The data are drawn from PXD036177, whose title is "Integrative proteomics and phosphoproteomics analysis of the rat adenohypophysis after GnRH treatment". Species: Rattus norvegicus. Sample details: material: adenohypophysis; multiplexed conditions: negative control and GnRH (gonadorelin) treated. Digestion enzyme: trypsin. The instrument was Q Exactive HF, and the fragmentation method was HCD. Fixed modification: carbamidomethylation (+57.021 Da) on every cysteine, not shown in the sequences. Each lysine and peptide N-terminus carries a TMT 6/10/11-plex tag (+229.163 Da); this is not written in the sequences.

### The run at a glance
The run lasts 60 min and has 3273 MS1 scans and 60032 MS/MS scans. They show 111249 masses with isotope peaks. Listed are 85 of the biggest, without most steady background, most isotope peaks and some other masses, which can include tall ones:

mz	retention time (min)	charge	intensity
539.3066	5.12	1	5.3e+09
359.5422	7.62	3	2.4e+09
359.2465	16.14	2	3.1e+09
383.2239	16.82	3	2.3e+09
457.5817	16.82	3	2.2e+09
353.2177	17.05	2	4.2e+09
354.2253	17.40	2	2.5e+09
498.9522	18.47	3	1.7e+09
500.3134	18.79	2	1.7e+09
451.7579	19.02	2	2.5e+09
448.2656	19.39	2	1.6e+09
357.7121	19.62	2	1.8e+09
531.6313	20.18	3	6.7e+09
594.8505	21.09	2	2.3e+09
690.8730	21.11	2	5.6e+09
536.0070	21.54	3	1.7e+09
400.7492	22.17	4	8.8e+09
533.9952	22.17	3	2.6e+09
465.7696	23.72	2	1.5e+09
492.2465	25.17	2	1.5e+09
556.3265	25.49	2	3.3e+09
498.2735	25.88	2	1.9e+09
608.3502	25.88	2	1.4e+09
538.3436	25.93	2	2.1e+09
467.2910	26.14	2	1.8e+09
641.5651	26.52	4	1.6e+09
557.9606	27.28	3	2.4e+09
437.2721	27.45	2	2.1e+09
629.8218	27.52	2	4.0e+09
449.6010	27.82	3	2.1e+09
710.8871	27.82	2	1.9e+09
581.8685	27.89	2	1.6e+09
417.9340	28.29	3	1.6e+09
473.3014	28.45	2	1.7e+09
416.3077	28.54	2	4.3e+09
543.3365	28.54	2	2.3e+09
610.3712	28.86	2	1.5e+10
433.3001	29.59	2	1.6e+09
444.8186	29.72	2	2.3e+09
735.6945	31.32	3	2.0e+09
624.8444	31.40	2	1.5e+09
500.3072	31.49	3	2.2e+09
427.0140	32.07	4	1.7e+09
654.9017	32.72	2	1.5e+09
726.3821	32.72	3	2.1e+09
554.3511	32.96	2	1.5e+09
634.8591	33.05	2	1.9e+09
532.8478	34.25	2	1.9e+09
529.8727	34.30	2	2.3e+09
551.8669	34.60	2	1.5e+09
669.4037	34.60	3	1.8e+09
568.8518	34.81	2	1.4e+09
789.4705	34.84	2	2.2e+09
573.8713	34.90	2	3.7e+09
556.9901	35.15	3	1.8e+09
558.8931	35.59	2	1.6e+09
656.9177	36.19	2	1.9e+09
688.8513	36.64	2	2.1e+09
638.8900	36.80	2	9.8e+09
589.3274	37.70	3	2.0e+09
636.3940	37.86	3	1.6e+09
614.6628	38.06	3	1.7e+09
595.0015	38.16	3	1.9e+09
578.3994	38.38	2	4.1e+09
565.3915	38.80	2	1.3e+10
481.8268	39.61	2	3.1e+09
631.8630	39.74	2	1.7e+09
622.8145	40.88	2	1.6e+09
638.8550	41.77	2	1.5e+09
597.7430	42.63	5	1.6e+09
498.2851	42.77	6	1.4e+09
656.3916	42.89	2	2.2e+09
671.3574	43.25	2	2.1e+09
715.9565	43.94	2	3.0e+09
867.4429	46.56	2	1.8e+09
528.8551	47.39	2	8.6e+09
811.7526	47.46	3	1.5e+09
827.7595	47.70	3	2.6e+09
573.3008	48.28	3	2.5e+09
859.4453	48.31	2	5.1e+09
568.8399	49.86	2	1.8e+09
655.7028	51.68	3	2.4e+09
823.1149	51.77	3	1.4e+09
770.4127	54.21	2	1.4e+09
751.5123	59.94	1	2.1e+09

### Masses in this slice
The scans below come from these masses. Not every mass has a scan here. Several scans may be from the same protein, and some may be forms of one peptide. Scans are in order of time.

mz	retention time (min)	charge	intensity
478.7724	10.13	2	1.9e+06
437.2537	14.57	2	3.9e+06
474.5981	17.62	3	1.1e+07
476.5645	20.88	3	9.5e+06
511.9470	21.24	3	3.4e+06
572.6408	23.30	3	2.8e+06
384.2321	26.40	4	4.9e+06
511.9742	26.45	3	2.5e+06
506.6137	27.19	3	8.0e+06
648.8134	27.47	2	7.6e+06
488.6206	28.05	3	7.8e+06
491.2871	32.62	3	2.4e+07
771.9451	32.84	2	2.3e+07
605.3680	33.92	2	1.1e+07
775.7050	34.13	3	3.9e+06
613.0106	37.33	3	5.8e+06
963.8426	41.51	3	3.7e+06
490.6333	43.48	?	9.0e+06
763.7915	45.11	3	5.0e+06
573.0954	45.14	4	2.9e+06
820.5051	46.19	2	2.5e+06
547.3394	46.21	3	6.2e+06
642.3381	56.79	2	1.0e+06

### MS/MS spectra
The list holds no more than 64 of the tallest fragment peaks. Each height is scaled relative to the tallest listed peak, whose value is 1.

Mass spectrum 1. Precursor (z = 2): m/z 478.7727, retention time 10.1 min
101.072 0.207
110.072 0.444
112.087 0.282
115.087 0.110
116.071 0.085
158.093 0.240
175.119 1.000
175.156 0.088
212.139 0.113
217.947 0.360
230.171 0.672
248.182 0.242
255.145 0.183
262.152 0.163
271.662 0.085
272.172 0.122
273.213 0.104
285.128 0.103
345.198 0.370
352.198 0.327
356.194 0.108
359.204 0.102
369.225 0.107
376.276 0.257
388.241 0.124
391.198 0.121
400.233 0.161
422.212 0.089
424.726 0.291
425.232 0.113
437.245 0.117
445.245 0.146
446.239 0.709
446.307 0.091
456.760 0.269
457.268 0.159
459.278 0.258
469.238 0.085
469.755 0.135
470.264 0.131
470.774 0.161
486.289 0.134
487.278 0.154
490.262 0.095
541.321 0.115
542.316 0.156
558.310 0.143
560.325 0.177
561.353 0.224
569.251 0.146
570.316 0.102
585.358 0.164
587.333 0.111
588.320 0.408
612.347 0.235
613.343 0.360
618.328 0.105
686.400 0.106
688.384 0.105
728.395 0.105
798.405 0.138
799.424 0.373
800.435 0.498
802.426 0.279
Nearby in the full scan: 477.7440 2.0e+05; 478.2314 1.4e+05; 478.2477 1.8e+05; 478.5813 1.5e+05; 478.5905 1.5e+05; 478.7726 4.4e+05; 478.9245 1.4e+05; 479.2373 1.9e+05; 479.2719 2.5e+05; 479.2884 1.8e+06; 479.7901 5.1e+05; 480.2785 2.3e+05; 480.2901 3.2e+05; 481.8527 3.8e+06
Proposed peptides:
- DAATPPR, 0.98
Ion assignments: 112.087: imm. R-NH3; 158.093: y1-NH3; 175.119: y1; 230.171: intact tag; 255.145: y2-NH3; 262.152: y5-H2O^2; 272.172: y2; 345.198: b1; 352.198: y3-NH3; 369.225: y3; 388.241: a2; 459.278: a3; 560.325: a4; 588.320: b4; 612.347: y6

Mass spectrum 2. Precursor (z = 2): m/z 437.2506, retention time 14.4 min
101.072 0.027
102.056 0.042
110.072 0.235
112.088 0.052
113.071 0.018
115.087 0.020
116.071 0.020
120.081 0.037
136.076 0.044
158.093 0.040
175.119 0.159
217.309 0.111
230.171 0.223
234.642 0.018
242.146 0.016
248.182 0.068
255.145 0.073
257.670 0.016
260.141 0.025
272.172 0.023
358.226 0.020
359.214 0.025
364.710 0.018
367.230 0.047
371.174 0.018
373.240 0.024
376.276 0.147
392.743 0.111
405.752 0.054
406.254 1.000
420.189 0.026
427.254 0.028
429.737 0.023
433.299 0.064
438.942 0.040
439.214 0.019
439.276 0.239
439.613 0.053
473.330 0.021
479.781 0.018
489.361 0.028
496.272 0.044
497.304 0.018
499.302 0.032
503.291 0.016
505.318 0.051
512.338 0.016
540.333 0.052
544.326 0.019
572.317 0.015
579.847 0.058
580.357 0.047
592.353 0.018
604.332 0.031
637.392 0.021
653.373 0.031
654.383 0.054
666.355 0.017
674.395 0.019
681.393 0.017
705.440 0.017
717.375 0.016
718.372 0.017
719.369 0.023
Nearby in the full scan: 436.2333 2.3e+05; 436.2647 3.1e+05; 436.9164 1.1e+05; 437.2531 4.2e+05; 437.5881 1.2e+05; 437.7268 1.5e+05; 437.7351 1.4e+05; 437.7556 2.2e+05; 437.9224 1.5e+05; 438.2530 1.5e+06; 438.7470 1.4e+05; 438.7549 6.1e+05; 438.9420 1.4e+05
Proposed peptides: not identified

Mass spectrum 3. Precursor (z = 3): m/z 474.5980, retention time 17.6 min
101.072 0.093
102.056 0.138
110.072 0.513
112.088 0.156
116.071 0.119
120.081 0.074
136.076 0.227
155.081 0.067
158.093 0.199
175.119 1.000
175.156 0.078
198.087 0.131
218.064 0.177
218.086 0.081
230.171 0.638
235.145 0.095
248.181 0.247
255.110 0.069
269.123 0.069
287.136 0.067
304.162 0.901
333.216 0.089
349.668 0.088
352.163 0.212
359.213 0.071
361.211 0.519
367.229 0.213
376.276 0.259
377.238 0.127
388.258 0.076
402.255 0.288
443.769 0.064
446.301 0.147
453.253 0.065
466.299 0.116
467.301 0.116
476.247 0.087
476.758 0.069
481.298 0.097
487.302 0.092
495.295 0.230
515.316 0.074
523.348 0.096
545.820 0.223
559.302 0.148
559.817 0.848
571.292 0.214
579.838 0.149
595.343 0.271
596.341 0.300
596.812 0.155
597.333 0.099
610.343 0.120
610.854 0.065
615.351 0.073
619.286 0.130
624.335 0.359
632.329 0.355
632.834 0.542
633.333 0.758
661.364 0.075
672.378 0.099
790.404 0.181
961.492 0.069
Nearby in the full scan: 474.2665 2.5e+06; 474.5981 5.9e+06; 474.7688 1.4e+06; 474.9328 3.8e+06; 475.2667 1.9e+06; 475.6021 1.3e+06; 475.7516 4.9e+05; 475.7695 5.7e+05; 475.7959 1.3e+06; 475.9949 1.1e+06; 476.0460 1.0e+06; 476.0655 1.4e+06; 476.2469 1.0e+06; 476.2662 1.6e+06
Proposed peptides:
- SKEWEER, 0.85
Ion assignments: 102.056: imm. E; 112.088: imm. R-NH3; 158.093: y1-NH3; 175.119: y1; 230.171: intact tag; 287.136: y2-NH3; 304.162: y2; 402.255: b3^2; 495.295: b4^2; 559.817: b5^2; 619.286: y4; 624.335: b6^2

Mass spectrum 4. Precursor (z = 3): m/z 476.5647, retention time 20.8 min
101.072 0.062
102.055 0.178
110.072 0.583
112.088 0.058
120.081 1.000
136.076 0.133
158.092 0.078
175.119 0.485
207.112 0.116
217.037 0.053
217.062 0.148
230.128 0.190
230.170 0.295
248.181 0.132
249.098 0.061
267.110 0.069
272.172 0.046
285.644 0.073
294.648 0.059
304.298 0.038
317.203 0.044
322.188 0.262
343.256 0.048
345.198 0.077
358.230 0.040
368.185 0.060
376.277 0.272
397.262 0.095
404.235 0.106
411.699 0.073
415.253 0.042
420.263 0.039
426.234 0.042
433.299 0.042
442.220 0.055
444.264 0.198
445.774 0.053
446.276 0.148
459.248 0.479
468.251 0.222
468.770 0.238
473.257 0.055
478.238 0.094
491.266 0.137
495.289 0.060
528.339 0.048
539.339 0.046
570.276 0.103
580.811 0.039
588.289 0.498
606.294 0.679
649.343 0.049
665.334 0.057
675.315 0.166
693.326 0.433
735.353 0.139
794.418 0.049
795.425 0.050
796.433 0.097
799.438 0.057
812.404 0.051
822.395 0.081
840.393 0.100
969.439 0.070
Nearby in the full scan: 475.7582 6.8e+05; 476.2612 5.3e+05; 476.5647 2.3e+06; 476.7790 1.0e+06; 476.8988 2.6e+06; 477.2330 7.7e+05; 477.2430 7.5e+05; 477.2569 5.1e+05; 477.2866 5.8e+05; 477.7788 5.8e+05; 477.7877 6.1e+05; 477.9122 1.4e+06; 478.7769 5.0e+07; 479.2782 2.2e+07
Proposed peptides:
- SSSDSFEHFR, 0.99
Ion assignments: 102.055: imm. E; 110.072: imm. H; 112.088: imm. R-NH3; 120.081: imm. F; 158.092: y1-NH3; 175.119: y1; 230.128: y3^2; 230.170: intact tag; 249.098: int. EH-H2O; 267.110: int. EH; 285.644: y4-H2O^2; 294.648: y4^2; 317.203: b1; 322.188: y2; 368.185: y5^2; 404.235: b2; 411.699: y6^2; 442.220: y3-NH3; 459.248: y3; 473.257: b3-H2O; 491.266: b3; 570.276: y4-H2O; 588.289: y4; 606.294: b4; 665.334: a5; 675.315: b5-H2O; 693.326: b5; 735.353: y5; 812.404: a6; 822.395: y6; 840.393: b6; 969.439: b7

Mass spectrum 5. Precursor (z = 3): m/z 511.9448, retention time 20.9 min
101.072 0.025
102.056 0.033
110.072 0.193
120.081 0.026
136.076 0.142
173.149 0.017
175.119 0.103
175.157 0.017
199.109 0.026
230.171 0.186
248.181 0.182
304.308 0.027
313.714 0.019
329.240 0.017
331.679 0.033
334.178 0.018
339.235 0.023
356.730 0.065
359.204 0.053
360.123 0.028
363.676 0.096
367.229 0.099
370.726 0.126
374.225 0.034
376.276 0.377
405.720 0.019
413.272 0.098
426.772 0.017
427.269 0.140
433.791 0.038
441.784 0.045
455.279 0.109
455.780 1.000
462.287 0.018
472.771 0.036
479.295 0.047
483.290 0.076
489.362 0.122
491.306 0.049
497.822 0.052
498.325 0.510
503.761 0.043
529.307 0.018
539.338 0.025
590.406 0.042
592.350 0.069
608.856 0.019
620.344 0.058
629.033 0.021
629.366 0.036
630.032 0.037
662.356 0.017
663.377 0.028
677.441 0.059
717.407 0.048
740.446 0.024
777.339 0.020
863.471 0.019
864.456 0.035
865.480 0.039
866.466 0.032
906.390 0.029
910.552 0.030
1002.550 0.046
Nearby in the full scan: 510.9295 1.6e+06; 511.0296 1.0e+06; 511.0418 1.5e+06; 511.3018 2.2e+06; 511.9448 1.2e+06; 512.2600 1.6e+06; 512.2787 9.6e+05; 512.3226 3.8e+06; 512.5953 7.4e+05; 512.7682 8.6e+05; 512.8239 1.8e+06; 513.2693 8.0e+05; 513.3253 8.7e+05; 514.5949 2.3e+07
Proposed peptides:
- HPM(ox)DMSTIK, 0.95
- HPMDM(ox)STIK, 0.05
Ion assignments, taking the likeliest candidate: 110.072: imm. H; 230.171: intact tag; 339.235: a1; 363.676: b4^2; 367.229: b1; 376.276: y1; 489.362: y2; 590.406: y3; 677.441: y4

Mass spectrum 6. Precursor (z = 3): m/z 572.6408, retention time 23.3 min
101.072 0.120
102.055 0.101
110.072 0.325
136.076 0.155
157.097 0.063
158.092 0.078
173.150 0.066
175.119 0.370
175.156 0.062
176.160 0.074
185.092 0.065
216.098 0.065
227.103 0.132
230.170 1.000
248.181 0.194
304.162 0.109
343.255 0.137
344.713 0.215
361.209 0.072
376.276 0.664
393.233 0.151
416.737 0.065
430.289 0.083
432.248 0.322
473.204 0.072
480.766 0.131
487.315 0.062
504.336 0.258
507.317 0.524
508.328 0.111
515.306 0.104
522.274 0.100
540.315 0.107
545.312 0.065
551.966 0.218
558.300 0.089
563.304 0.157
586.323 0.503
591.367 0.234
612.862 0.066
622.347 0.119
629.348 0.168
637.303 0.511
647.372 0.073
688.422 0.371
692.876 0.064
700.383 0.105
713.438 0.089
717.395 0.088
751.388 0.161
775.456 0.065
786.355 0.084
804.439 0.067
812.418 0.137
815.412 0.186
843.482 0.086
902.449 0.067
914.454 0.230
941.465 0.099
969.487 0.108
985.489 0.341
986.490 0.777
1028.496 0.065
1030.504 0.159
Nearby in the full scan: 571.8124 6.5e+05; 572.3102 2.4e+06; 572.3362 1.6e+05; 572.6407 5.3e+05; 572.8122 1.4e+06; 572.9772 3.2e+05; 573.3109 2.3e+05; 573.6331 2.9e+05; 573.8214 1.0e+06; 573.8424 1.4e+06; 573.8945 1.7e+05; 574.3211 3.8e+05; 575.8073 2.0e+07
Proposed peptides:
- MAPGPEESPSQK, 0.99
Ion assignments: 101.072: imm. Q; 102.055: imm. E; 230.170: intact tag; 344.713: y4^2; 361.209: b1; 376.276: y1; 432.248: b2; 504.336: y2; 586.323: b4; 591.367: y3; 688.422: y4; 775.456: y5; 812.418: b6; 941.465: b7; 1028.496: b8

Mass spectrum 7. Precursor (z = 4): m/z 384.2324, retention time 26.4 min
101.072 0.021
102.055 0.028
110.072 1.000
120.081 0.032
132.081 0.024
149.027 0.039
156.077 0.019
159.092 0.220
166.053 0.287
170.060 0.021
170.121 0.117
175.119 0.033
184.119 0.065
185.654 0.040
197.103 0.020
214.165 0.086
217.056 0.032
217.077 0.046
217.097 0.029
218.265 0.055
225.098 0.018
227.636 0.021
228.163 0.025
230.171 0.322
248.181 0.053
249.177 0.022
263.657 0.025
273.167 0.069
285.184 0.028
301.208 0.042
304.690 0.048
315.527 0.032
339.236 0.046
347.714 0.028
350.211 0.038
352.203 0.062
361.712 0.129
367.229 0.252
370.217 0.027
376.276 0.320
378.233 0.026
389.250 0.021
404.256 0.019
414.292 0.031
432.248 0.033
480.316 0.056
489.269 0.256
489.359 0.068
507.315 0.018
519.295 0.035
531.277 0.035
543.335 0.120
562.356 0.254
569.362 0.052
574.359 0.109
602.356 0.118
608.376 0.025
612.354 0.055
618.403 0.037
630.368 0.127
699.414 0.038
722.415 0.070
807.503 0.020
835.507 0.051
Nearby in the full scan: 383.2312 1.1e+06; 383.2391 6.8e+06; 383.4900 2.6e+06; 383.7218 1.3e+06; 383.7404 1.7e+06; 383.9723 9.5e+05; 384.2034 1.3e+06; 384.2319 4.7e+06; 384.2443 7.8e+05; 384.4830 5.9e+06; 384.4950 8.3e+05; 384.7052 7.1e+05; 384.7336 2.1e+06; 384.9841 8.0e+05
Proposed peptides:
- HLQNLHWK, 0.99
Ion assignments: 101.072: imm. Q; 110.072: imm. H; 159.092: imm. W; 184.119: b1^2; 230.171: intact tag; 273.167: y2-NH3^2; 304.690: b3^2; 339.236: a1; 350.211: y3^2; 352.203: y6^3; 361.712: b4^2; 367.229: b1; 376.276: y1; 480.316: b2; 519.295: y6-NH3^2; 562.356: y2; 608.376: b3; 699.414: y3; 722.415: b4; 807.503: a5; 835.507: b5

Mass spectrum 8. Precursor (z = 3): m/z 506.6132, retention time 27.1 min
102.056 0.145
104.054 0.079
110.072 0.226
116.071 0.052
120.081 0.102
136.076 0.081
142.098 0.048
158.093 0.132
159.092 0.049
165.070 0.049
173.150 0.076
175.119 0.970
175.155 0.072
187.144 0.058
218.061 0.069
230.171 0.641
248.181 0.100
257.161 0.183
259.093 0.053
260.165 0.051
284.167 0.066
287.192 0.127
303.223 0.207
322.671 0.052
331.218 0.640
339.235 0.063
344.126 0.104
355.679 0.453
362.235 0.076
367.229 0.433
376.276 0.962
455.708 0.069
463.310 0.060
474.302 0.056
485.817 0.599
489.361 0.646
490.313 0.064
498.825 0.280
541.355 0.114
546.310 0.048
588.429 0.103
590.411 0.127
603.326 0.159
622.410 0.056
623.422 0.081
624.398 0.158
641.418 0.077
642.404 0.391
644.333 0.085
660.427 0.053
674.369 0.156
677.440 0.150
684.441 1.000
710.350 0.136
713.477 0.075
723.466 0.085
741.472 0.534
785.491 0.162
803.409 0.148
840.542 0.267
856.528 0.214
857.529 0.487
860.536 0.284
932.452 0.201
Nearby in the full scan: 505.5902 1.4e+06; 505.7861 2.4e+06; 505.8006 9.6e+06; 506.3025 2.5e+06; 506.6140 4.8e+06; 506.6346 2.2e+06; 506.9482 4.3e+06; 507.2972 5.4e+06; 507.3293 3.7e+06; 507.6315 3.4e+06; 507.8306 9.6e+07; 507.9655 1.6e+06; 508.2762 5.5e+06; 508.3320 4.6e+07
Relative to scan 5, the neutral mass is about 15.99 Da lighter. Shared peaks include that scan's b1, y1, y2, y3 and y4. Moved by the same mass, divided by the ion's charge: scan 5's b4^2 to 355.679.
Proposed peptides:
- HPMDMSTIK, 0.99
Ion assignments: 104.054: imm. M; 110.072: imm. H; 230.171: intact tag; 287.192: y3-NH3^2; 339.235: a1; 344.126: int. PMD; 355.679: b4^2; 367.229: b1; 376.276: y1; 455.708: b6-H2O^2; 489.361: y2; 590.411: y3; 677.440: y4; 710.350: b4

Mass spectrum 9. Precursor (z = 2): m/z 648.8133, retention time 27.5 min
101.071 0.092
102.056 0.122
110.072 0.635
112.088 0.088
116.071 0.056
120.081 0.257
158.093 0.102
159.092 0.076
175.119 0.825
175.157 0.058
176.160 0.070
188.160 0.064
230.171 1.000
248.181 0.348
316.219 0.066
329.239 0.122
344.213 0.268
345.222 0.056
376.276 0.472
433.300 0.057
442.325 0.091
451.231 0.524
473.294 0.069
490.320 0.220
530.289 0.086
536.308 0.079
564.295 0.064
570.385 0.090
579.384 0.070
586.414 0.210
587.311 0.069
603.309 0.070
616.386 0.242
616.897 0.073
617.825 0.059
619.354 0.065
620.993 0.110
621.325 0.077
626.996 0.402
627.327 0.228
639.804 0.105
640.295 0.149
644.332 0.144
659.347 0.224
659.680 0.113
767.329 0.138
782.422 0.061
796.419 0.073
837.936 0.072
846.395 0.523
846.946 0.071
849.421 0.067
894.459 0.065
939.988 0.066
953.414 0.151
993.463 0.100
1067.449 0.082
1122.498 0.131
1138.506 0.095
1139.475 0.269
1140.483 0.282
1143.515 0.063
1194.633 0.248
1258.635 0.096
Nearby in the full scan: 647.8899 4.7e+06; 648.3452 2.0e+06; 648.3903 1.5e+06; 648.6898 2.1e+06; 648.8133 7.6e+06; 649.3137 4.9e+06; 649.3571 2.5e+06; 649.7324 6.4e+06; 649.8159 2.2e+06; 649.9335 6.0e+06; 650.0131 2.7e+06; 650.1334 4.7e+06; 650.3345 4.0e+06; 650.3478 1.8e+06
Proposed peptides:
- NWGGSDFER, 0.99
Ion assignments: 102.056: imm. E; 112.088: imm. R-NH3; 120.081: imm. F; 158.093: y1-NH3; 159.092: imm. W; 175.119: y1; 230.171: intact tag; 316.219: a1; 344.213: b1; 451.231: y3; 530.289: b2; 587.311: b3; 639.804: parent-H2O^2; 640.295: parent-NH3^2; 644.332: b4; 767.329: y7; 846.395: b6; 953.414: y8; 993.463: b7; 1122.498: b8

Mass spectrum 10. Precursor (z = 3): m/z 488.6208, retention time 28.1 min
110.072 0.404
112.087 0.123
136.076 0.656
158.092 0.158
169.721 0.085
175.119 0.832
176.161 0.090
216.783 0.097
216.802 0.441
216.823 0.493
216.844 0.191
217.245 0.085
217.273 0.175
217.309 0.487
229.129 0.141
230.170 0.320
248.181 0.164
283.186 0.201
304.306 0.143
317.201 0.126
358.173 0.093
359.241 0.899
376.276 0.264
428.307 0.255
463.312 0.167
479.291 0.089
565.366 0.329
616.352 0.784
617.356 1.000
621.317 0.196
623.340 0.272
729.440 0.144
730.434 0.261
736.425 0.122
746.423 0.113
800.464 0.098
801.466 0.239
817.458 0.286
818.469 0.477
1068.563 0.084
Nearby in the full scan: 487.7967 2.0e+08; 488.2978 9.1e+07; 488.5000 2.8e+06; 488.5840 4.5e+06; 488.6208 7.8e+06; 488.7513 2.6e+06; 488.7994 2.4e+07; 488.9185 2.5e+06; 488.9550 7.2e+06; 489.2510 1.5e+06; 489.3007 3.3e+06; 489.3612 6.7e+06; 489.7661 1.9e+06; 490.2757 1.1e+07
Proposed peptides:
- VVHYLCSK, 0.99
Ion assignments: 110.072: imm. H; 136.076: imm. Y; 230.170: intact tag; 283.186: b3^2; 376.276: y1; 428.307: b2; 463.312: y2; 565.366: b3; 623.340: y3; 736.425: y4

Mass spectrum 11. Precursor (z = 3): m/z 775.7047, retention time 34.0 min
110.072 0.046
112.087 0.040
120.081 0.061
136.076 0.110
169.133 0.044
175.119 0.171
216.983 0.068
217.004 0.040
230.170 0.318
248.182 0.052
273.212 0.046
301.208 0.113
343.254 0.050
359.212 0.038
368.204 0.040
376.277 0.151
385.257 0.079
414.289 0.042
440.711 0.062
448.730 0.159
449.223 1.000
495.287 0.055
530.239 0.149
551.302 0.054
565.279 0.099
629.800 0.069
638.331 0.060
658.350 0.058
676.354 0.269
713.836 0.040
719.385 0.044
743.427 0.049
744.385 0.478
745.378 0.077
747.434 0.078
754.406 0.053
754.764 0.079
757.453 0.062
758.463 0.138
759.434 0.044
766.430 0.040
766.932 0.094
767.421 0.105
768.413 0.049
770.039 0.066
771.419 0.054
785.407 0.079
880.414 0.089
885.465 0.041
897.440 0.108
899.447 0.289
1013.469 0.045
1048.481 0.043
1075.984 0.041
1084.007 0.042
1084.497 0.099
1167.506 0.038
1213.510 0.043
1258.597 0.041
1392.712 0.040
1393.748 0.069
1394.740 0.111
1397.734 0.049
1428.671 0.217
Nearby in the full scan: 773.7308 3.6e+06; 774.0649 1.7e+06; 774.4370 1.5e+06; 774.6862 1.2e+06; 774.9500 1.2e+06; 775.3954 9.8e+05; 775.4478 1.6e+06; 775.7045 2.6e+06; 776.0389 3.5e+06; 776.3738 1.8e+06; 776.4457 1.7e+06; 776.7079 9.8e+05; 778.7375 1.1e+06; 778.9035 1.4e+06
Proposed peptides: no peptide assigned

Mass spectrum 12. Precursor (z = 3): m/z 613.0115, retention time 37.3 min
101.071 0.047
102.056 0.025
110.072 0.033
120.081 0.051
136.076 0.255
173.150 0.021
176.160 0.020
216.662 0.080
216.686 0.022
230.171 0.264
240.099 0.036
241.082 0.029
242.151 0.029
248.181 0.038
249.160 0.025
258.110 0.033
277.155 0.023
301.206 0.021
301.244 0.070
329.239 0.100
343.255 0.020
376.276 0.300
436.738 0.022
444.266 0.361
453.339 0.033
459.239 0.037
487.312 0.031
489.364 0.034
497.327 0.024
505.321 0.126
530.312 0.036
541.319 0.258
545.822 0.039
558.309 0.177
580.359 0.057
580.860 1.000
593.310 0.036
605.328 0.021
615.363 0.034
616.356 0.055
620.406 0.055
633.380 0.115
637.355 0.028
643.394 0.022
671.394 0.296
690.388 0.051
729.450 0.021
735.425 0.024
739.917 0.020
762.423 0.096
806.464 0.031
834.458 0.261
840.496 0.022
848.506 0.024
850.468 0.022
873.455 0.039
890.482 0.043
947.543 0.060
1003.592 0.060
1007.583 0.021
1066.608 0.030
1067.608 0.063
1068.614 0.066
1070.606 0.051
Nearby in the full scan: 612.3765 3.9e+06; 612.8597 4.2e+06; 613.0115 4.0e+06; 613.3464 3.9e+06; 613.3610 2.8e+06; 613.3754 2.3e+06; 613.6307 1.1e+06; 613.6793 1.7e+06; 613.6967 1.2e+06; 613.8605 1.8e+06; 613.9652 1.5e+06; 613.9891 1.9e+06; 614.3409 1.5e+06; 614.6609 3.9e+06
Proposed peptides:
- DNVLYLQEQEK, 0.99
Ion assignments: 101.071: imm. Q; 102.056: imm. E; 136.076: imm. Y; 230.171: intact tag; 376.276: y1; 436.738: y5-H2O^2; 459.239: b2; 487.312: y2-H2O; 505.321: y2; 530.312: a3; 558.309: b3; 615.363: y3-H2O; 616.356: y3-NH3; 633.380: y3; 671.394: b4; 762.423: y4; 806.464: a5; 834.458: b5; 873.455: y5-NH3; 890.482: y5; 947.543: b6

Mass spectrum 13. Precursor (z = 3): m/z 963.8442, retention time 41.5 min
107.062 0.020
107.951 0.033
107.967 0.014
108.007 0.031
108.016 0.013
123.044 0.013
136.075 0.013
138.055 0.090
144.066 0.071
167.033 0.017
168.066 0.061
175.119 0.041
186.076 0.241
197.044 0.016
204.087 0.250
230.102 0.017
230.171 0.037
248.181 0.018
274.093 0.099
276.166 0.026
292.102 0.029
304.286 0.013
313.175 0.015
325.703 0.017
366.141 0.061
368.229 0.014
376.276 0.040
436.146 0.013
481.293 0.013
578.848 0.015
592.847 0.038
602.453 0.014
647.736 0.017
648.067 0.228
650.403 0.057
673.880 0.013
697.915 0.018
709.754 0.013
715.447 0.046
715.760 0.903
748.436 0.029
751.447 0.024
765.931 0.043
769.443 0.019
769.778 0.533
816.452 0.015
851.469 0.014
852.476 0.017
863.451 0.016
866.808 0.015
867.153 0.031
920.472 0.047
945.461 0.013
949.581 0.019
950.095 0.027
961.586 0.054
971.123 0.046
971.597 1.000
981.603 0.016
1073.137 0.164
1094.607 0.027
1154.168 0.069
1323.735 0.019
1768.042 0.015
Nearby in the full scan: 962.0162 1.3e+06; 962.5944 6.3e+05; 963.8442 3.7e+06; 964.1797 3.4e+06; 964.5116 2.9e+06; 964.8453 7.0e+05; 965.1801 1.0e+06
Proposed peptides: unassigned

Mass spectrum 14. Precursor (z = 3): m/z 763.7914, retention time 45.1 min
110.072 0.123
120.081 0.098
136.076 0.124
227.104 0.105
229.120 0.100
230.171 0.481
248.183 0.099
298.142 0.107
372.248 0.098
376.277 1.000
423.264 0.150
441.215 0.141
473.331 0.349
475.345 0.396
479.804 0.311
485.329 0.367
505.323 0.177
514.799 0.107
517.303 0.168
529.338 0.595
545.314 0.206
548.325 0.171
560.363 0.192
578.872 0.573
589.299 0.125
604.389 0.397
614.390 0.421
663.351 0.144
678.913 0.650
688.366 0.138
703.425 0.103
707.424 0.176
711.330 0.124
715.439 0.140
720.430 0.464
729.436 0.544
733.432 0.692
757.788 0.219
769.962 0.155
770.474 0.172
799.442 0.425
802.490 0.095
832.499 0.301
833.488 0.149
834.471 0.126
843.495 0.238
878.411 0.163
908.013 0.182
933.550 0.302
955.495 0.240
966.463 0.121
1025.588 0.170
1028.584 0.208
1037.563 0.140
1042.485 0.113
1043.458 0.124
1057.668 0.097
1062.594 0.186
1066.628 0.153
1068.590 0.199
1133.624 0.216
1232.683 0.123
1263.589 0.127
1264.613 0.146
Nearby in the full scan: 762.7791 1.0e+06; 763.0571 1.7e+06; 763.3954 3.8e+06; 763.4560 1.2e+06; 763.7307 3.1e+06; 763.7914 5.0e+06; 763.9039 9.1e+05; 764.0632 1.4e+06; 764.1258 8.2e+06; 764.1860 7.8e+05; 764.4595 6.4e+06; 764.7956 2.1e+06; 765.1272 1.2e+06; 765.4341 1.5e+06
Proposed peptides:
- EKELVVAETVEEVK, 0.99
Ion assignments: 229.120: int. VE; 230.171: intact tag; 376.277: y1; 423.264: b3^2; 475.345: y2; 479.804: b4^2; 529.338: b5^2; 578.872: b6^2; 604.389: y3; 614.390: b7^2; 678.913: b8^2; 720.430: b9-H2O^2; 729.436: b9^2; 733.432: y4; 757.788: parent-H2O^3; 769.962: b10-H2O^2; 832.499: y5; 843.495: b11^2; 908.013: b12^2; 933.550: y6; 1057.668: b5; 1062.594: y7; 1133.624: y8

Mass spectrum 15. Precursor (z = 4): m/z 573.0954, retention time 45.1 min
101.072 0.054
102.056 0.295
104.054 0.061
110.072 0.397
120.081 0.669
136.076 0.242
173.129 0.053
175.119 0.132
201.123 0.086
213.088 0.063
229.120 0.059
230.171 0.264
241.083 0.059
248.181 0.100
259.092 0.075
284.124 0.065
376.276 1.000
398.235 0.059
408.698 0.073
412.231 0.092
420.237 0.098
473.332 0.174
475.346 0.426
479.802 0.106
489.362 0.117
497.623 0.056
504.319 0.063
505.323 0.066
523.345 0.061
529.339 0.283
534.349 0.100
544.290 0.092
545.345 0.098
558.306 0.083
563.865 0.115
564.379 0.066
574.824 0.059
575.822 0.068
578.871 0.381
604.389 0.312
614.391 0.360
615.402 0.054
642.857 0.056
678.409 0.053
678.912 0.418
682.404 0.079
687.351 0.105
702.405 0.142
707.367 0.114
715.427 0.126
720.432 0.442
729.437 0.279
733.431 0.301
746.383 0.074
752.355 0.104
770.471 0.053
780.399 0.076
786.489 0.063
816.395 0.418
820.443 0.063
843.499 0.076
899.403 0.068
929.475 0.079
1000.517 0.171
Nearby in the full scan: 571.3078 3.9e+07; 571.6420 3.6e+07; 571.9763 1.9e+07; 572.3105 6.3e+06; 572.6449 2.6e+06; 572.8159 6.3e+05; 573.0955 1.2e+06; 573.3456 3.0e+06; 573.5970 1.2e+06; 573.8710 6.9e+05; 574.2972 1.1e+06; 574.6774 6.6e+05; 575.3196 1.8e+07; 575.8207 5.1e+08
The same neutral mass as scan 14, at another charge and at about the same time. Shared peaks include that scan's b7^2, b8^2, b9^2, b11^2, y1, y2, y3 and y4.
Proposed peptides:
- EKELVVAETVEEVK, 0.99
Ion assignments: 102.056: imm. E; 173.129: int. TV-CO; 201.123: int. TV; 229.120: int. VE; 230.171: intact tag; 241.083: int. EE-H2O; 259.092: int. EE; 376.276: y1; 475.346: y2; 479.802: b4^2; 529.339: b5^2; 578.871: b6^2; 604.389: y3; 614.391: b7^2; 678.912: b8^2; 715.427: y4-H2O; 720.432: b9-H2O^2; 729.437: b9^2; 733.431: y4; 843.499: b11^2

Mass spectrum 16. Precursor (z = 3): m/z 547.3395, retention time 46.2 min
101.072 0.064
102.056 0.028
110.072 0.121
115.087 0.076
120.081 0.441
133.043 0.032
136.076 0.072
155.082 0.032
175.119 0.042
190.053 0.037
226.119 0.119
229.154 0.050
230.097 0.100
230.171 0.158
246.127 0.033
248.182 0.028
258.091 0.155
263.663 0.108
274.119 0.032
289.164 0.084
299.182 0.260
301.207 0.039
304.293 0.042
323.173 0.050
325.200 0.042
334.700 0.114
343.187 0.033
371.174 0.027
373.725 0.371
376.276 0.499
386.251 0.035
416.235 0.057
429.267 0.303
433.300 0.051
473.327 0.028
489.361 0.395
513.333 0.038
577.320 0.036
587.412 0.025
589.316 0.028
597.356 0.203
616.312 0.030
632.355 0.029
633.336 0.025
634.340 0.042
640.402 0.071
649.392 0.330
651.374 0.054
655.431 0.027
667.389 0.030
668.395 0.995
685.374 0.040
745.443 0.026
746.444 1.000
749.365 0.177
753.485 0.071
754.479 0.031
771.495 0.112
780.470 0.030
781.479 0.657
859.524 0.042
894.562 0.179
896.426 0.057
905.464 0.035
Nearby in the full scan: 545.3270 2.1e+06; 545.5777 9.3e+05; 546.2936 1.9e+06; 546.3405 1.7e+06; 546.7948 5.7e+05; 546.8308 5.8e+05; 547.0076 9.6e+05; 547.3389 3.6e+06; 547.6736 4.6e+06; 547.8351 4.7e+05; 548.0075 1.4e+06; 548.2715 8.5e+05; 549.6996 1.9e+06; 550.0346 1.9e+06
Proposed peptides:
- AQPAAILPCLK, 0.99
Ion assignments: 101.072: imm. Q; 133.043: imm. C(cam); 226.119: int. QP; 230.097: int. PC-CO; 230.171: intact tag; 258.091: int. PC; 301.207: b1; 325.200: y3^2; 371.174: int. LPC; 373.725: y4^2; 376.276: y1; 429.267: b2; 489.361: y2; 597.356: b4; 640.402: a5; 649.392: y3; 651.374: b5-NH3; 668.395: b5; 746.444: y4; 753.485: a6; 781.479: b6; 859.524: y5; 894.562: b7

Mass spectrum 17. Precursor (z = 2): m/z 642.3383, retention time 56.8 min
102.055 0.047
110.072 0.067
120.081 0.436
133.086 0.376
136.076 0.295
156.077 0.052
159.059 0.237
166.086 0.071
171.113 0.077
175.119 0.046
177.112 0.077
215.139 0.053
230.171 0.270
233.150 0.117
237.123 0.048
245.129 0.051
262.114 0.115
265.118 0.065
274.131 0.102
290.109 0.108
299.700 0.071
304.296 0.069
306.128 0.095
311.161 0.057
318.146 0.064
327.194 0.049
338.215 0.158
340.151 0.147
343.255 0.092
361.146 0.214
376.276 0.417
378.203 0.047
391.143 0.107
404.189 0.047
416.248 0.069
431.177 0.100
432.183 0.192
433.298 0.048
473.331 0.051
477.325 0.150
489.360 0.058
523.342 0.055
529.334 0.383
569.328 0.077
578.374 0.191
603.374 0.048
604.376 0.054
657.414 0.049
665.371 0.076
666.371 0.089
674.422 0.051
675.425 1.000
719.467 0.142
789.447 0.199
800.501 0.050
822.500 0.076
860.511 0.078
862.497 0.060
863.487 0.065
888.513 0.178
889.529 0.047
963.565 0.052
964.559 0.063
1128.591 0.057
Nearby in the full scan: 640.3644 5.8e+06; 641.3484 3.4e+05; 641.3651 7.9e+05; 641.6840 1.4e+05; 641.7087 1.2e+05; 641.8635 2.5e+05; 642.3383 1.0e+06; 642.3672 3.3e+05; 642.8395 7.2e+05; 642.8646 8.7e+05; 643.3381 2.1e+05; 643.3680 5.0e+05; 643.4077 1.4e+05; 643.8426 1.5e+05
Proposed peptides: unidentified

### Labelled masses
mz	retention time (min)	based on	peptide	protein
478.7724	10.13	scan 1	DAATPPR	Usp35
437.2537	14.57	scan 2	unknown	-
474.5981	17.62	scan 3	SKEWEER	Ccdc9
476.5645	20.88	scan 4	SSSDSFEHFR	Brd4
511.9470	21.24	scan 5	HPM(ox)DMSTIK (site uncertain)	Brd4
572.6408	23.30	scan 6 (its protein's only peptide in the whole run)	MAPGPEESPSQK	Prr14 (rests on one peptide)
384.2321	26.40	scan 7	HLQNLHWK	Trmt1l
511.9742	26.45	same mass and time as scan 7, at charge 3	HLQNLHWK	Trmt1l
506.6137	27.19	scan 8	HPMDMSTIK	Brd4
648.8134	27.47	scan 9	NWGGSDFER	Ccdc9
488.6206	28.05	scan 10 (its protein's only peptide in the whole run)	VVHYLCSK	Pla2g15 (rests on one peptide)
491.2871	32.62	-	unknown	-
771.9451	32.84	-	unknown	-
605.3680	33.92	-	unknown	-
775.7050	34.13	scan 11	unknown	-
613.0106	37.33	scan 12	DNVLYLQEQEK	Usp35
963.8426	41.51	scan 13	unknown	-
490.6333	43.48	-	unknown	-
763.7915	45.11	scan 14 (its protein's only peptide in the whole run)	EKELVVAETVEEVK	Large ribosomal subunit protein mL50 (A0A8I6AF38) (rests on one peptide)
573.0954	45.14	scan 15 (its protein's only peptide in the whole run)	EKELVVAETVEEVK	Large ribosomal subunit protein mL50 (A0A8I6AF38) (rests on one peptide)
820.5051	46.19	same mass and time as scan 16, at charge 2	AQPAAILPCLK	Usp35
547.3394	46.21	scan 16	AQPAAILPCLK	Usp35
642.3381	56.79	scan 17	unknown	-

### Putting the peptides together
- Scans 1, 12 and 16: 3 peptides of ubiquitinyl hydrolase 1 (Usp35, F1M8S4). These scans cover residues 205-215, 733-739 and 947-957 of its 1007 residues.
- Scans 3 and 9: 2 peptides of RCG53571, isoform CRA_b (Ccdc9, A6J8A3). These scans cover residues 151-157 and 220-228 of its 590 residues.
- Scans 4, 5 and 8: 2 peptides of Bromodomain containing 4 (Brd4, D3ZGX8). These scans cover residues 646-654 and 1475-1484 of its 1619 residues.